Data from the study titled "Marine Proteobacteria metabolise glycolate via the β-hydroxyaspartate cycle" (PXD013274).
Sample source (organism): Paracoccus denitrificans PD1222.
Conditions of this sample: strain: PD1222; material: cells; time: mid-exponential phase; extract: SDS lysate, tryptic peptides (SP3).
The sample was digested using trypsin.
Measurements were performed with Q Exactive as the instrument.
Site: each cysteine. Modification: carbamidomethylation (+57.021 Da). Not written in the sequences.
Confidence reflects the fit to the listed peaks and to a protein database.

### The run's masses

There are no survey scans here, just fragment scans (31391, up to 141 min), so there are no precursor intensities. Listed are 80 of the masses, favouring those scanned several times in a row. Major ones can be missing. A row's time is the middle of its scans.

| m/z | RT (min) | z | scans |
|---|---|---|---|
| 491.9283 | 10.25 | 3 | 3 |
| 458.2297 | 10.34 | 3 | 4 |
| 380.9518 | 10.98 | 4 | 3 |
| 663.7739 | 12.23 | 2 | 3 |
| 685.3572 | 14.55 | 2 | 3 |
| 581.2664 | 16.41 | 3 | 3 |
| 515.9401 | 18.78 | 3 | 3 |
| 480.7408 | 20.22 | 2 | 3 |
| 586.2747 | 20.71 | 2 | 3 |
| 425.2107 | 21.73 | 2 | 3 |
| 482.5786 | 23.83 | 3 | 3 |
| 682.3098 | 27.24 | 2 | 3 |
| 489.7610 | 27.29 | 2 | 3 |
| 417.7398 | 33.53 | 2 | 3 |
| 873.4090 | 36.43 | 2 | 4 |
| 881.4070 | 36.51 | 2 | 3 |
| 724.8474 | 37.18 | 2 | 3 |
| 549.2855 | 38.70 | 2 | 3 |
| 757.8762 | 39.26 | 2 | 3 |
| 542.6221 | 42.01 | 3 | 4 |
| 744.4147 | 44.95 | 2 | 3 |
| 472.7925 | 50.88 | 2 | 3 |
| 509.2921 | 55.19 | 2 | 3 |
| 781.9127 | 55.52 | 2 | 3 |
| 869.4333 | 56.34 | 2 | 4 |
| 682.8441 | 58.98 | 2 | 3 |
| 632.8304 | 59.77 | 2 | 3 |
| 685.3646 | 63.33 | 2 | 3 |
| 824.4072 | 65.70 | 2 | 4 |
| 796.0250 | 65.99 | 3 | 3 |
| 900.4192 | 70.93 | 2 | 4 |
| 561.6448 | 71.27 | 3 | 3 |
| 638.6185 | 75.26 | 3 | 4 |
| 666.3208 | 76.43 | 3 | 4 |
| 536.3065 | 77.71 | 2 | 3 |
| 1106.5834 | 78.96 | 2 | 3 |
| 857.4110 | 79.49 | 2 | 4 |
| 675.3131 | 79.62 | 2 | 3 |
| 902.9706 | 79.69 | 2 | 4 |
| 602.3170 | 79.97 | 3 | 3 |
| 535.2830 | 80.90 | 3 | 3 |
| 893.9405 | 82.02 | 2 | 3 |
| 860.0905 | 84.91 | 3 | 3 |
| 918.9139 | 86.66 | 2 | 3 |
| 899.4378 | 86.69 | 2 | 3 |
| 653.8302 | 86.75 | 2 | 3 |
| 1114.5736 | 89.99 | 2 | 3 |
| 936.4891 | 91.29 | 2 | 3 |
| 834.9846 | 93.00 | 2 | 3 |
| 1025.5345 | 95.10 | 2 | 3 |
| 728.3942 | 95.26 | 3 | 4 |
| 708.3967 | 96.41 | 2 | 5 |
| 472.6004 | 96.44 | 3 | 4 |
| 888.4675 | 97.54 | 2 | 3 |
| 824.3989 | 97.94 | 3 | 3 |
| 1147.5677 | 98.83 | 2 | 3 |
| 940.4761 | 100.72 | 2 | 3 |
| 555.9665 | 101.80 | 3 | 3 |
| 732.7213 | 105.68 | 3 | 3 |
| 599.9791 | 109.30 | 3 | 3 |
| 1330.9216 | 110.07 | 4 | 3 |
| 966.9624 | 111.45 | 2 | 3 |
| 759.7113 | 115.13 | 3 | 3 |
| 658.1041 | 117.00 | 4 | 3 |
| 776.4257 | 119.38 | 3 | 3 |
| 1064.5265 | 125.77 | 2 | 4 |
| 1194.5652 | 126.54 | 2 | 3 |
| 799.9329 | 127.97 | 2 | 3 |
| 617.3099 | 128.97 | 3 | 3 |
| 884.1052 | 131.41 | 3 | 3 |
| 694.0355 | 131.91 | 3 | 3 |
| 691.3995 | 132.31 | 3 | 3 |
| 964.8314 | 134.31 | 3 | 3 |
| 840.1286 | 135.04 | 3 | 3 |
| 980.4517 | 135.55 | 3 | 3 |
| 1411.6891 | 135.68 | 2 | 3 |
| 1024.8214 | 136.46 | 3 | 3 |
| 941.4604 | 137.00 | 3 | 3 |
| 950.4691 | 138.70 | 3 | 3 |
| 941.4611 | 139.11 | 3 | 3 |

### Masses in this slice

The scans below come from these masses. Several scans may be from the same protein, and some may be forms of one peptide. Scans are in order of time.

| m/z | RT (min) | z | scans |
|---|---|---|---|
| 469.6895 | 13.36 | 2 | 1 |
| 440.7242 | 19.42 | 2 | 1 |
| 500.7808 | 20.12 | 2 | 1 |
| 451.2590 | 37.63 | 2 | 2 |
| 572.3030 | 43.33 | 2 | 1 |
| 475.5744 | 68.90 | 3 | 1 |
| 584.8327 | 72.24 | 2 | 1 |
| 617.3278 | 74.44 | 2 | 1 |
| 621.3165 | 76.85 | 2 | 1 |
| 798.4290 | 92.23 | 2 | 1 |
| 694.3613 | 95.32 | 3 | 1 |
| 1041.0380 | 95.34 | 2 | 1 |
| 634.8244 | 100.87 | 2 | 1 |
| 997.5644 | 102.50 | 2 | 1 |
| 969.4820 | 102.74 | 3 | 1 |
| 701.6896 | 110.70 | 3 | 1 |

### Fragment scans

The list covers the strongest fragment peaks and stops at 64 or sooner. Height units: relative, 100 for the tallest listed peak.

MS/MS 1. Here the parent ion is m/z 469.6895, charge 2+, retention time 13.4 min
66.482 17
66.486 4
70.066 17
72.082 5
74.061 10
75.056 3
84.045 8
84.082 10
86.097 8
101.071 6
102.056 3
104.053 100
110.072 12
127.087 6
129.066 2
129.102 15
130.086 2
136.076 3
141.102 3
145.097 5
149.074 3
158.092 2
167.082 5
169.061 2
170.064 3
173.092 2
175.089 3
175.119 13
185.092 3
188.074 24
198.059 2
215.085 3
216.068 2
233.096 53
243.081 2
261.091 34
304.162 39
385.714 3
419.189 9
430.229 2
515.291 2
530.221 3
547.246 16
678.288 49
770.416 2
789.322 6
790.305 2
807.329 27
Fragment assignments:
* 84.045 = immonium E-H2O
* 101.071 = immonium Q
* 102.056 = immonium E
* 104.053 = immonium M
* 158.092 = y1-NH3+
* 175.119 = y1+
* 233.096 = a2+
* 243.081 = b2-H2O+
* 261.091 = b2+
* 304.162 = y2+
* 419.189 = y3+
* 530.221 = y4-NH3+
* 547.246 = y4+
* 678.288 = y5+
* 789.322 = y6-H2O+
* 790.305 = y6-NH3+
* 807.329 = y6+
Top candidate: MEMQDER - 0.99

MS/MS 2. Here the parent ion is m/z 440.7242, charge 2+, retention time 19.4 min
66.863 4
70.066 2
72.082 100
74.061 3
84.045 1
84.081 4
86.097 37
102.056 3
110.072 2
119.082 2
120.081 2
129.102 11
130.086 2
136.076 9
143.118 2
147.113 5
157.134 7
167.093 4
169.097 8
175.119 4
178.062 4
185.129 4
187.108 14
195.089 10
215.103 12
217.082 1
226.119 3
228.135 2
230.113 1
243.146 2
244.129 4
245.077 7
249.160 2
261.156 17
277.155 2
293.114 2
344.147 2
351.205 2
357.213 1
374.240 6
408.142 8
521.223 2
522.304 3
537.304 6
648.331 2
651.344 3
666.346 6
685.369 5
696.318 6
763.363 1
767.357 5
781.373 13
Fragment assignments:
* 72.082 = immonium V
* 84.045 = immonium E-H2O
* 84.081 = immonium K-NH3
* 86.097 = immonium L/I
* 102.056 = immonium E
* 129.102 = y1-H2O+
* 130.086 = y1-NH3+
* 136.076 = immonium Y
* 147.113 = y1+
* 187.108 = a2+
* 215.103 = b2+
* 217.082 = internal-DE-CO
* 228.135 = internal-LN
* 243.146 = y2-H2O+
* 244.129 = y2-NH3+
* 245.077 = internal-DE
* 249.160 = internal-YL-CO
* 261.156 = y2+
* 277.155 = internal-YL
* 293.114 = internal-EY
* 344.147 = b3+
* 357.213 = y3-NH3+
* 374.240 = y3+
* 408.142 = internal-DEY
* 521.223 = internal-DEYL
* 537.304 = y4+
* 648.331 = y5-H2O+
* 666.346 = y5+
* 763.363 = y6-H2O+
* 781.373 = y6+
Top candidate: VDEYLNK - 0.99

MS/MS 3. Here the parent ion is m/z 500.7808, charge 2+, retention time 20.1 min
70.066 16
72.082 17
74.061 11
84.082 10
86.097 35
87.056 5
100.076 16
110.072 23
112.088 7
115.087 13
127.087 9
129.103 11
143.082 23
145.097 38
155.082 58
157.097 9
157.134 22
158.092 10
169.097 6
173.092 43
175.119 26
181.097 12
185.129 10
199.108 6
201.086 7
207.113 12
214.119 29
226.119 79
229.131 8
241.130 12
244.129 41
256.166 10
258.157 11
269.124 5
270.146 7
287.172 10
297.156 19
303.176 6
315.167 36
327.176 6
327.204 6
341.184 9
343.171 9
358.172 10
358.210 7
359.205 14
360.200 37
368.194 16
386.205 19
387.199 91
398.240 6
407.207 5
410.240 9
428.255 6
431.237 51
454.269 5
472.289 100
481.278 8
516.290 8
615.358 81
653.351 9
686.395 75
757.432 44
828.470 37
Fragment assignments:
* 74.061 = immonium T
* 86.097 = immonium L/I
* 112.088 = immonium R-NH3
* 115.087 = internal-AA-CO
* 143.082 = internal-AA
* 145.097 = a2+
* 155.082 = b2-H2O+
* 157.134 = internal-AL-CO
* 158.092 = y1-NH3+
* 173.092 = b2+
* 175.119 = y1+
* 185.129 = internal-AL
* 214.119 = internal-AAA
* 226.119 = b3-H2O+
* 229.131 = y2-NH3+
* 244.129 = b3+
* 256.166 = internal-AAL
* 287.172 = a4+
* 297.156 = b4-H2O+
* 303.176 = y3+
* 315.167 = b4+
* 327.204 = internal-AAAL
* 343.171 = y4-NH3+
* 358.210 = a5+
* 360.200 = y4+
* 368.194 = b5-H2O+
* 386.205 = b5+
* 431.237 = y5+
* 481.278 = b6-H2O+
* 615.358 = y7+
* 686.395 = y8+
* 757.432 = y9+
* 828.470 = y10+
Top candidate: ATAAALAAGGAR - 0.99

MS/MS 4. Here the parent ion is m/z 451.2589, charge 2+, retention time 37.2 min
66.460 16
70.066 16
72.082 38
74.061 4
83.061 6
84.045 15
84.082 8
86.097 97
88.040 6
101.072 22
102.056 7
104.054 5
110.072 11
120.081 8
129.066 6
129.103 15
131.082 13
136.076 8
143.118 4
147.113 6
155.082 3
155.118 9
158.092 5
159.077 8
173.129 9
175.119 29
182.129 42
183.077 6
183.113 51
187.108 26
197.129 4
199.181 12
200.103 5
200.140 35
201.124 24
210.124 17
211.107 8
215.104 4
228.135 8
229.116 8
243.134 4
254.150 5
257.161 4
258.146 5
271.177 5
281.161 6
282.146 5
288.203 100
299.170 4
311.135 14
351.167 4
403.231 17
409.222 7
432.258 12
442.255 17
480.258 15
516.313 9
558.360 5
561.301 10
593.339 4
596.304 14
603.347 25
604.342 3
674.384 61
Fragment assignments:
* 72.082 = immonium V
* 84.045 = immonium Q-NH3
* 86.097 = immonium L/I
* 88.040 = immonium D
* 101.072 = a1+
* 131.082 = internal-AS-CO
* 158.092 = y1-NH3+
* 159.077 = internal-AS
* 173.129 = internal-SI-CO
* 175.119 = y1+
* 183.113 = internal-SI-H2O
* 200.140 = a2+
* 201.124 = internal-SI
* 210.124 = b2-H2O+
* 211.107 = b2-NH3+
* 228.135 = b2+
* 229.116 = internal-ID
* 258.146 = internal-VAS
* 271.177 = a3+
* 281.161 = b3-H2O+
* 282.146 = b3-NH3+
* 288.203 = y2+
* 299.170 = b3+
* 403.231 = y3+
* 442.255 = precursor-H2O++
* 516.313 = y4+
* 596.304 = b6-H2O+
* 603.347 = y5+
* 674.384 = y6+
Top candidate: QVASIDLR - 0.80; alternatively QVASLDLR - 0.15
The sequence fits with Ile and with Leu.

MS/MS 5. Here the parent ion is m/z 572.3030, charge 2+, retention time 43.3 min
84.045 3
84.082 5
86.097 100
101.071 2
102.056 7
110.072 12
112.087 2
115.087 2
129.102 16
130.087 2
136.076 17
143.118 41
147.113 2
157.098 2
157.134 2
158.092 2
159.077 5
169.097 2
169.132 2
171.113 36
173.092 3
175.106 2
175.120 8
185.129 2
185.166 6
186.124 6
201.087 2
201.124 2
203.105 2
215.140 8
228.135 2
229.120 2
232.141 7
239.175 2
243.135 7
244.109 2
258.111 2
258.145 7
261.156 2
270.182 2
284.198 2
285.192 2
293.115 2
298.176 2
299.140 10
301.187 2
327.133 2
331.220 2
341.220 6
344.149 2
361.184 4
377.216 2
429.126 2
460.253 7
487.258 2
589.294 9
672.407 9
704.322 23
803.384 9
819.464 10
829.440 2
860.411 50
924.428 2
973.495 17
Fragment assignments:
* 84.045 = immonium E-H2O
* 86.097 = immonium L/I
* 102.056 = immonium E
* 112.087 = immonium R-NH3
* 129.102 = internal-GV-CO
* 143.118 = a2+
* 157.098 = internal-GV
* 158.092 = y1-NH3+
* 171.113 = b2+
* 175.120 = y1+
* 201.124 = internal-EV-CO
* 229.120 = internal-EV
* 232.141 = y2+
* 270.182 = internal-VIG
* 284.198 = b3+
* 341.220 = b4+
* 344.149 = y6-NH3++
* 361.184 = y3+
* 460.253 = y4+
* 589.294 = y5+
* 704.322 = y6+
* 803.384 = y7+
* 860.411 = y8+
* 973.495 = y9+
Top candidate: AVIGVDEVEGR - 0.99

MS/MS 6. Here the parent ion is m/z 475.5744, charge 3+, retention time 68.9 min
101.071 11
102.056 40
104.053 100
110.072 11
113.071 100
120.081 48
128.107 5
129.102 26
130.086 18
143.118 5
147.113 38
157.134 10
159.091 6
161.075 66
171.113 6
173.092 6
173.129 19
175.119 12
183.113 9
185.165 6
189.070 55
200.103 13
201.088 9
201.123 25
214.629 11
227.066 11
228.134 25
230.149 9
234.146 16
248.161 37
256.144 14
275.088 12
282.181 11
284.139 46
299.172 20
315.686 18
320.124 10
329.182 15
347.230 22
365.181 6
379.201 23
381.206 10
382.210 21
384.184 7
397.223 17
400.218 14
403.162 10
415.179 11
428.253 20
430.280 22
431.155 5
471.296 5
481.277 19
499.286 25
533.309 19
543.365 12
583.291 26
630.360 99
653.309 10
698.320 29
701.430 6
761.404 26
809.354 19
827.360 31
Fragment assignments:
* 101.071 = immonium Q
* 102.056 = immonium E
* 104.053 = immonium M
* 120.081 = immonium F
* 129.102 = y1-H2O+
* 130.086 = y1-NH3+
* 147.113 = y1+
* 173.129 = a2+
* 183.113 = b2-H2O+
* 201.123 = b2+
* 230.149 = y2-H2O+
* 248.161 = y2+
* 282.181 = b3-H2O+
* 299.172 = internal-VQA
* 320.124 = internal-DGF
* 329.182 = internal-TVQ
* 379.201 = y3+
* 400.218 = internal-TVQA
* 415.179 = internal-AVED
* 428.253 = b4+
* 471.296 = a5+
* 481.277 = b5-H2O+
* 499.286 = b5+
* 583.291 = y5+
* 698.320 = y6+
* 809.354 = y7-H2O+
* 827.360 = y7+
Top candidate: VTVQAVEDGFMTK - 0.99
Probable second peptide in the scan: GMMPWISK (2+), giving b2+ 189.070, y2+ 234.146, y3+ 347.230, y4+ 533.309, y5+ 630.360, y6+ 761.404

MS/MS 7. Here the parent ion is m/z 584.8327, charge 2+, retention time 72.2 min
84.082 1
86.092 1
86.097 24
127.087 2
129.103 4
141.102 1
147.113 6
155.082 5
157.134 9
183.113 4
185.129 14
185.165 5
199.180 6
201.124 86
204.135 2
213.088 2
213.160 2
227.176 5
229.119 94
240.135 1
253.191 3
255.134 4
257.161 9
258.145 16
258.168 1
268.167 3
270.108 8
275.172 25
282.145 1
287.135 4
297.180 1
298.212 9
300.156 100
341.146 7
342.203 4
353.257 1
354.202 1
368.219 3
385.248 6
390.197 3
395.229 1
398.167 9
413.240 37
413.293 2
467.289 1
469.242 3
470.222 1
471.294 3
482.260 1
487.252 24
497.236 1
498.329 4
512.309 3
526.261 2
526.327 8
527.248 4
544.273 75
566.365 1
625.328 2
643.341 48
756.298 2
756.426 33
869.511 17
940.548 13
Fragment assignments:
* 84.082 = immonium K-NH3
* 86.097 = immonium L/I
* 127.087 = internal-GP-CO
* 129.103 = y1-H2O+
* 147.113 = y1+
* 155.082 = internal-GP
* 157.134 = internal-LA-CO
* 185.129 = internal-LA
* 185.165 = internal-LV-CO
* 199.180 = internal-LL-CO
* 201.124 = a2+
* 213.088 = internal-PD
* 213.160 = internal-LV
* 227.176 = internal-LL
* 229.119 = b2+
* 257.161 = y2-H2O+
* 258.145 = y2-NH3+
* 270.108 = internal-GPD
* 275.172 = y2+
* 282.145 = b3-H2O+
* 298.212 = internal-LAL
* 300.156 = b3+
* 341.146 = internal-PDQ
* 385.248 = a4+
* 390.197 = y3+
* 395.229 = b4-H2O+
* 398.167 = internal-GPDQ
* 413.240 = b4+
* 469.242 = y4-H2O+
* 470.222 = y4-NH3+
* 487.252 = y4+
* 498.329 = a5+
* 526.261 = y5-H2O+
* 526.327 = b5+
* 527.248 = y5-NH3+
* 544.273 = y5+
* 625.328 = y6-H2O+
* 643.341 = y6+
* 756.426 = y7+
* 869.511 = y8+
* 940.548 = y9+
Top candidate: DLALLVGPDQK - 0.99

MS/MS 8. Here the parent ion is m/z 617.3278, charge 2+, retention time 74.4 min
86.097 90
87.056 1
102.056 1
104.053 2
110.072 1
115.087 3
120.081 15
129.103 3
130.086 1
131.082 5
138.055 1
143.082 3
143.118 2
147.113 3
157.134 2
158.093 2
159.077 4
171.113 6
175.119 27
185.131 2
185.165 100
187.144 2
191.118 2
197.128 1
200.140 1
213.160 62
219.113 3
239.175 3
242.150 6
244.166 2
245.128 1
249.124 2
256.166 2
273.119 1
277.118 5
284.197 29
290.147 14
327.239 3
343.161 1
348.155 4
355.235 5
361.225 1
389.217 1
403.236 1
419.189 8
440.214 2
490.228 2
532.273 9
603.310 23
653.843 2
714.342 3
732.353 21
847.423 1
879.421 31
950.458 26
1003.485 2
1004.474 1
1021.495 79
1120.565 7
Fragment assignments:
* 86.097 = immonium L/I
* 102.056 = immonium E
* 115.087 = internal-AA-CO
* 120.081 = immonium F
* 143.082 = internal-AA
* 143.118 = internal-VA-CO
* 158.093 = y1-NH3+
* 171.113 = internal-VA
* 175.119 = y1+
* 185.165 = a2+
* 191.118 = internal-AF-CO
* 213.160 = b2+
* 219.113 = internal-AF
* 242.150 = internal-VAA
* 249.124 = internal-FE-CO
* 273.119 = y2-NH3+
* 277.118 = internal-FE
* 284.197 = b3+
* 290.147 = y2+
* 327.239 = a4+
* 348.155 = internal-AFE
* 355.235 = b4+
* 389.217 = internal-VAAF
* 419.189 = y3+
* 440.214 = y7++
* 532.273 = y4+
* 603.310 = y5+
* 714.342 = y6-H2O+
* 732.353 = y6+
* 879.421 = y7+
* 950.458 = y8+
* 1003.485 = y9-H2O+
* 1004.474 = y9-NH3+
* 1021.495 = y9+
* 1120.565 = y10+
Top candidate: IVAAFEALEDR - 0.99

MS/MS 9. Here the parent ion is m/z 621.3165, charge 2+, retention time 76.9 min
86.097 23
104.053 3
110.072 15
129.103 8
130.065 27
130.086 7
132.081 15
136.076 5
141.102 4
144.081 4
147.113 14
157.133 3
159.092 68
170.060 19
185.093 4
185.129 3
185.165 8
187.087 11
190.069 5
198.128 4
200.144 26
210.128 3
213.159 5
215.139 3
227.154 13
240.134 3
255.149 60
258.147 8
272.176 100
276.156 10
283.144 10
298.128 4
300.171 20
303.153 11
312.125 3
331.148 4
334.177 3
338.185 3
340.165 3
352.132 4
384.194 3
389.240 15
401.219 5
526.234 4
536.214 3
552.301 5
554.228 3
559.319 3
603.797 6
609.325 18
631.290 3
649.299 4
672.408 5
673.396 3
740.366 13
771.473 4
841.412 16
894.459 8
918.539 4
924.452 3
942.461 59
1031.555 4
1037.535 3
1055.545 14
Fragment assignments:
* 86.097 = immonium L/I
* 104.053 = immonium M
* 129.103 = y1-H2O+
* 130.086 = y1-NH3+
* 136.076 = immonium Y
* 147.113 = y1+
* 159.092 = immonium W
* 215.139 = internal-LT
* 258.147 = y2-H2O+
* 272.176 = a2+
* 276.156 = y2+
* 300.171 = b2+
* 334.177 = internal-GYL
* 352.132 = internal-MGY
* 389.240 = y3+
* 401.219 = b3+
* 552.301 = y4+
* 609.325 = y5+
* 740.366 = y6+
* 841.412 = y7+
* 924.452 = y8-H2O+
* 942.461 = y8+
* 1037.535 = y9-H2O+
* 1055.545 = y9+
Top candidate: WLTTMGYLEK - 0.99

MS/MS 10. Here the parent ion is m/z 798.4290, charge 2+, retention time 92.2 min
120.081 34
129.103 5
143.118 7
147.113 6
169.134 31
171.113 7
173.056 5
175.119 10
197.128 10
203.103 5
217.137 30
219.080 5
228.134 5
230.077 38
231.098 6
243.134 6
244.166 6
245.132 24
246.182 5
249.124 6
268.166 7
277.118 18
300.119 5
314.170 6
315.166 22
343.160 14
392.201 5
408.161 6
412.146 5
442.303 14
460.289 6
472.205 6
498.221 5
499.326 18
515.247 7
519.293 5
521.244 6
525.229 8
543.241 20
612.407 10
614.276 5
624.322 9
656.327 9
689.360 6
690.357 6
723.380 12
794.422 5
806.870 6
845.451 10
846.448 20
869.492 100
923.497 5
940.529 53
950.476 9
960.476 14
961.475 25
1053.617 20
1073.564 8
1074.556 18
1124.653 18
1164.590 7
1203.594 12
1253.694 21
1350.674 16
Fragment assignments:
* 129.103 = y1-H2O+
* 143.118 = internal-GI-CO
* 147.113 = y1+
* 169.134 = internal-PV-CO
* 171.113 = internal-GI
* 173.056 = b2+
* 197.128 = internal-PV
* 228.134 = internal-GGI
* 230.077 = b3+
* 243.134 = internal-IE
* 246.182 = y2+
* 268.166 = internal-LGP
* 314.170 = internal-IEA
* 315.166 = a4+
* 343.160 = b4+
* 442.303 = y4+
* 472.205 = b5+
* 499.326 = y5+
* 515.247 = a6+
* 525.229 = b6-H2O+
* 543.241 = b6+
* 612.407 = y6+
* 624.322 = internal-PCLGPV
* 656.327 = b7+
* 869.492 = y8+
* 923.497 = y9-NH3+
* 940.529 = y9+
* 1053.617 = y10+
* 1124.653 = y11+
* 1253.694 = y12+
* 1350.674 = b14+
Top candidate: DGGIEALAPCLGPVVK - 0.99

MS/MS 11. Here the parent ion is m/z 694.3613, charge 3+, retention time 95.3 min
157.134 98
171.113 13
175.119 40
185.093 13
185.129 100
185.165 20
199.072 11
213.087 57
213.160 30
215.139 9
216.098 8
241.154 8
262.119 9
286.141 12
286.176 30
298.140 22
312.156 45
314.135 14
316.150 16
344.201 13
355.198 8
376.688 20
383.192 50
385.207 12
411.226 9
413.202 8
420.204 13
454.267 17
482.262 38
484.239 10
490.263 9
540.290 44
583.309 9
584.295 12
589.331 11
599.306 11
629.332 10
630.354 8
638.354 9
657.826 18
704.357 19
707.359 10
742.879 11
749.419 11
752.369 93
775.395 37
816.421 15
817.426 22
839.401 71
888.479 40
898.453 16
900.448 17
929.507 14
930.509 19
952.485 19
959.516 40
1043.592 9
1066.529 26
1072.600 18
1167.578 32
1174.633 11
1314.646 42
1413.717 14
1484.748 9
Fragment assignments:
* 157.134 = a2+
* 171.113 = internal-VA
* 175.119 = y1+
* 185.093 = internal-SP
* 185.129 = b2+
* 213.087 = internal-PD
* 215.139 = internal-LT
* 216.098 = internal-TN
* 286.141 = internal-DVA
* 286.176 = b3+
* 312.156 = internal-PDV
* 314.135 = internal-TPD
* 376.688 = y6++
* 383.192 = internal-PDVA
* 385.207 = internal-DVAV
* 413.202 = internal-TPDV
* 420.204 = y7++
* 482.262 = internal-PDVAV
* 540.290 = y4+
* 584.295 = y10++
* 599.306 = y16+++
* 629.332 = internal-PDVAVF
* 657.826 = y11++
* 707.359 = y12++
* 742.879 = y13++
* 749.419 = b8-H2O+
* 752.369 = y6+
* 839.401 = y7+
* 898.453 = y16++
* 952.485 = y8+
* 1066.529 = y9+
* 1167.578 = y10+
* 1314.646 = y11+
* 1413.717 = y12+
* 1484.748 = y13+
Top candidate: ALTPDVAVFTNLSPDHLDR - 0.99
Probable second peptide in the scan: ESVLALADVVTDR (2+), giving b3+ 316.150, y4+ 490.263, y5+ 589.331, y6+ 704.357, y7+ 775.395, y8+ 888.479, y9+ 959.516, y10+ 1072.600

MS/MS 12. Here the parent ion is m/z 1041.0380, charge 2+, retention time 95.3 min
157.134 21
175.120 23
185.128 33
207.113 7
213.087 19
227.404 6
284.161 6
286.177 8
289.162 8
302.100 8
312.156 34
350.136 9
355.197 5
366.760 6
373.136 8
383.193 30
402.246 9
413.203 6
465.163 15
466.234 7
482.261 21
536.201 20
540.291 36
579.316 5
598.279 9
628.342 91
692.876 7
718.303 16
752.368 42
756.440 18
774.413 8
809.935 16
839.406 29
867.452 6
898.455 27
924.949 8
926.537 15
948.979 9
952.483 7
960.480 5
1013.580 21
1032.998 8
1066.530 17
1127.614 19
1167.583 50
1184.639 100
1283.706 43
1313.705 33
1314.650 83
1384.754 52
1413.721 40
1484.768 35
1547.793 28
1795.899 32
Same neutral mass as scan 11, at another charge and at about the same time. Shared peaks include scan 11's y7+, y8+, y9+, y10+, y11+, y12+, y13+ and y16++.
Fragment assignments:
* 157.134 = a2+
* 175.120 = y1+
* 185.128 = b2+
* 213.087 = internal-PD
* 286.177 = b3+
* 312.156 = internal-PDV
* 383.193 = internal-PDVA
* 413.203 = internal-TPDV
* 482.261 = internal-PDVAV
* 540.291 = y4+
* 579.316 = b6-H2O+
* 752.368 = y6+
* 839.406 = y7+
* 898.455 = y16++
* 948.979 = y17++
* 952.483 = y8+
* 1066.530 = y9+
* 1167.583 = y10+
* 1314.650 = y11+
* 1413.721 = y12+
* 1484.768 = y13+
* 1795.899 = y16+
Top candidate: ALTPDVAVFTNLSPDHLDR - 0.99

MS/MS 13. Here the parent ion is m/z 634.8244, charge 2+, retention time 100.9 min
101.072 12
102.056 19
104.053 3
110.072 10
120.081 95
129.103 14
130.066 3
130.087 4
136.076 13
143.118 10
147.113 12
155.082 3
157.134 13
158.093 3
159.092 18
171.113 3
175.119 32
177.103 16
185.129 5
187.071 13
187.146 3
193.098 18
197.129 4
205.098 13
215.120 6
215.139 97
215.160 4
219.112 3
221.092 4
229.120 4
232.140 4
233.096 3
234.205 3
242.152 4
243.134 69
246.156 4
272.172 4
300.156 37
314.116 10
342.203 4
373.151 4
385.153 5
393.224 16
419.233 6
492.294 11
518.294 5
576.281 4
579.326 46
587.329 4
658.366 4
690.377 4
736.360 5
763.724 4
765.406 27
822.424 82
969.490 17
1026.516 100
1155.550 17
Fragment assignments:
* 102.056 = immonium E
* 120.081 = immonium F
* 158.093 = y1-NH3+
* 159.092 = immonium W
* 175.119 = y1+
* 177.103 = internal-GF-CO
* 187.071 = internal-EG
* 205.098 = internal-GF
* 215.139 = a2+
* 219.112 = internal-FA
* 243.134 = b2+
* 246.156 = y2+
* 300.156 = b3+
* 393.224 = y3+
* 492.294 = y4+
* 579.326 = y5+
* 765.406 = y6+
* 822.424 = y7+
* 969.490 = y8+
* 1026.516 = y9+
* 1155.550 = y10+
Top candidate: LEGFGWSVFAR - 0.99

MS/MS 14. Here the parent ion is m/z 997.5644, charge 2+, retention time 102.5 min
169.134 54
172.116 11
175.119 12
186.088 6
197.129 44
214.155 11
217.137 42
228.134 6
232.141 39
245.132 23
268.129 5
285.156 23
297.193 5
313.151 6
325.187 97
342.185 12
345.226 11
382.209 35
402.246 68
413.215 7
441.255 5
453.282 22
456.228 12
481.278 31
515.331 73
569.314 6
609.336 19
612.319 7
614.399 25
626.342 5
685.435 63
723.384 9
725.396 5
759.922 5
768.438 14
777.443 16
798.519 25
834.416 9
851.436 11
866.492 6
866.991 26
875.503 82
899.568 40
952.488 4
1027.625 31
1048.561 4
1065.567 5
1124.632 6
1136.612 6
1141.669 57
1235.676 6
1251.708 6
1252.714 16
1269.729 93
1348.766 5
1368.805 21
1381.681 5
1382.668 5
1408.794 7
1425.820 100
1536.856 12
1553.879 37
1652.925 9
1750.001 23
Fragment assignments:
* 169.134 = internal-PV-CO
* 175.119 = y1+
* 186.088 = internal-QG
* 197.129 = internal-PV
* 217.137 = a2+
* 228.134 = internal-VQ
* 232.141 = y2+
* 245.132 = b2+
* 285.156 = internal-VQG
* 325.187 = internal-PVQ
* 342.185 = b3+
* 345.226 = y3+
* 382.209 = internal-PVQG
* 402.246 = y4+
* 413.215 = internal-QGVQ
* 441.255 = b4+
* 481.278 = internal-PVQGV
* 515.331 = y5+
* 569.314 = b5+
* 609.336 = internal-PVQGVQ
* 614.399 = y6+
* 685.435 = y7+
* 725.396 = b7+
* 768.438 = y15-H2O++
* 777.443 = y15++
* 798.519 = y8+
* 866.492 = y17-H2O++
* 866.991 = y17-NH3++
* 875.503 = y17++
* 899.568 = y9+
* 1027.625 = y10+
* 1141.669 = y11+
* 1251.708 = y12-H2O+
* 1252.714 = y12-NH3+
* 1269.729 = y12+
* 1368.805 = y13+
* 1408.794 = y14-NH3+
* 1425.820 = y14+
* 1536.856 = y15-NH3+
* 1553.879 = y15+
* 1750.001 = y17+
Top candidate: MIPVQGVQNQTIAVLGLGR - 0.99

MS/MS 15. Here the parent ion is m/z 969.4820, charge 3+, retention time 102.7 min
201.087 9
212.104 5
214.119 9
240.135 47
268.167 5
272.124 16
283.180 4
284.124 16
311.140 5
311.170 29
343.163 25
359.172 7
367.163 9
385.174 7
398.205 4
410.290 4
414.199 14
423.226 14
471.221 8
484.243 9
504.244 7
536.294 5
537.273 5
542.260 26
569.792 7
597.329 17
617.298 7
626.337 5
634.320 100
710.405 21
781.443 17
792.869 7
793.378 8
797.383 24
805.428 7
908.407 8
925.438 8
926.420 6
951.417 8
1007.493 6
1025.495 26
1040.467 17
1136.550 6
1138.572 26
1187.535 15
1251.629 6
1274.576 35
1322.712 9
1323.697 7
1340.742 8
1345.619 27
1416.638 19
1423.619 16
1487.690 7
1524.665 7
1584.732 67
Fragment assignments:
* 201.087 = internal-AE
* 212.104 = internal-PN
* 214.119 = b3+
* 240.135 = internal-APA
* 272.124 = internal-AAE
* 284.124 = internal-PGE
* 311.170 = internal-APAA
* 343.163 = b4+
* 359.172 = internal-PNF
* 385.174 = internal-PGET
* 398.205 = internal-PAAAS
* 414.199 = b5+
* 423.226 = y3+
* 484.243 = internal-PGETV
* 537.273 = y4+
* 542.260 = b6+
* 597.329 = internal-PGETVL
* 617.298 = y5-NH3+
* 634.320 = y5+
* 792.869 = y14++
* 797.383 = y6+
* 908.407 = b10-H2O+
* 925.438 = y7+
* 926.420 = b10+
* 1007.493 = b11-H2O+
* 1025.495 = b11+
* 1040.467 = y8+
* 1138.572 = b12+
* 1187.535 = y9+
* 1274.576 = y10+
* 1322.712 = b14+
* 1345.619 = y11+
* 1416.638 = y12+
* 1487.690 = y13+
* 1584.732 = y14+
Top candidate: AAAEAQPGETVLLAPAAASFDQYPNFEK - 0.99

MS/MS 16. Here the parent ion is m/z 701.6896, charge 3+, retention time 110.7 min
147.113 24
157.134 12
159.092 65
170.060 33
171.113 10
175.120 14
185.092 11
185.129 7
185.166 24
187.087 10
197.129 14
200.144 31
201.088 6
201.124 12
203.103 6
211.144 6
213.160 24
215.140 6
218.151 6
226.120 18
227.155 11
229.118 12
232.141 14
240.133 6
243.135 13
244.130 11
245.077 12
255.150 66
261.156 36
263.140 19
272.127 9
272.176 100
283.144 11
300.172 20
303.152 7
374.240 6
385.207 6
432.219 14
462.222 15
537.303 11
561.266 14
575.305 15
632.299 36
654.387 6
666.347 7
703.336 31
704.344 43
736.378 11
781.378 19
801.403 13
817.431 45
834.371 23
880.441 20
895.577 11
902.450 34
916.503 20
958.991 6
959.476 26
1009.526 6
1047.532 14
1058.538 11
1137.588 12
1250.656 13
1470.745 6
Compared with scan 9, the neutral mass is about 861.43 Da heavier. Recurring here: that scan's b2+ and y1+. Shifted by that mass: scan 9's y2+ to 1137.588 (y9+ here), y3+ to 1250.656 (y10+ here), y5+ to 1470.745 (y12+ here).
Fragment assignments:
* 147.113 = y1+
* 159.092 = immonium W
* 244.130 = y2-NH3+
* 261.156 = y2+
* 272.176 = a2+
* 300.172 = b2+
* 374.240 = y3+
* 432.219 = y7-NH3++
* 537.303 = y4+
* 666.347 = y5+
* 781.378 = y6+
* 801.403 = y13++
* 880.441 = y7+
* 902.450 = y15++
* 958.991 = y16++
* 1137.588 = y9+
* 1250.656 = y10+
* 1470.745 = y12+
Top candidate: WLTTMGYLEKVDEYLNK - 0.99

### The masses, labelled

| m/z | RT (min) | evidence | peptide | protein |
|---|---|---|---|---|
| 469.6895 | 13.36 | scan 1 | MEMQDER | coproporphyrinogen oxidase (A1B2V5) |
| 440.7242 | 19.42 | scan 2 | VDEYLNK | Isocitrate dehydrogenase [NADP] (A1B6A1) |
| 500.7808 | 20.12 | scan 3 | ATAAALAAGGAR | murD |
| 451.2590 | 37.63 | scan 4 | QVASIDLR (I or L uncertain) | murD |
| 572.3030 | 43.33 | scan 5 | AVIGVDEVEGR | murD |
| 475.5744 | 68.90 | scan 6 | VTVQAVEDGFMTK | Isocitrate dehydrogenase [NADP] (A1B6A1) |
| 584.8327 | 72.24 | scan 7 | DLALLVGPDQK | Isocitrate dehydrogenase [NADP] (A1B6A1) |
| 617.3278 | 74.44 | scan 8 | IVAAFEALEDR | coproporphyrinogen oxidase (A1B2V5) |
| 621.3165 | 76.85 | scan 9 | WLTTMGYLEK | Isocitrate dehydrogenase [NADP] (A1B6A1) |
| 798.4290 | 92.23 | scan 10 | DGGIEALAPCLGPVVK | murD |
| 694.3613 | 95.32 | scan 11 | ALTPDVAVFTNLSPDHLDR | murD |
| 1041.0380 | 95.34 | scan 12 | ALTPDVAVFTNLSPDHLDR | murD |
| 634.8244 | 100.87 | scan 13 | LEGFGWSVFAR | murD |
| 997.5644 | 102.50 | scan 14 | MIPVQGVQNQTIAVLGLGR | murD |
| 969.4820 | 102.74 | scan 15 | AAAEAQPGETVLLAPAAASFDQYPNFEK | murD |
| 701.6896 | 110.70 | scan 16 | WLTTMGYLEKVDEYLNK | Isocitrate dehydrogenase [NADP] (A1B6A1) |

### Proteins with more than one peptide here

- Scans 1 and 8: 2 peptides of coproporphyrinogen oxidase (Pden_1752, A1B2V5). These scans cover residues 1-7 and 21-31 of its 286 residues.
- Scans 2, 6, 7, 9 and 16: 5 peptides of Isocitrate dehydrogenase [NADP] (Pden_2961, A1B6A1). These scans cover residues 360-400 of its 404 residues.
- Scans 3, 4, 5, 10, 11, 12, 13, 14 and 15: 8 peptides of UDP-N-acetylmuramoylalanine--D-glutamate ligase (murD, A1AZK7). These scans cover residues 1-19, 23-34, 185-203, 226-236, 260-270, 282-289, 377-392 and 425-452 of its 466 residues.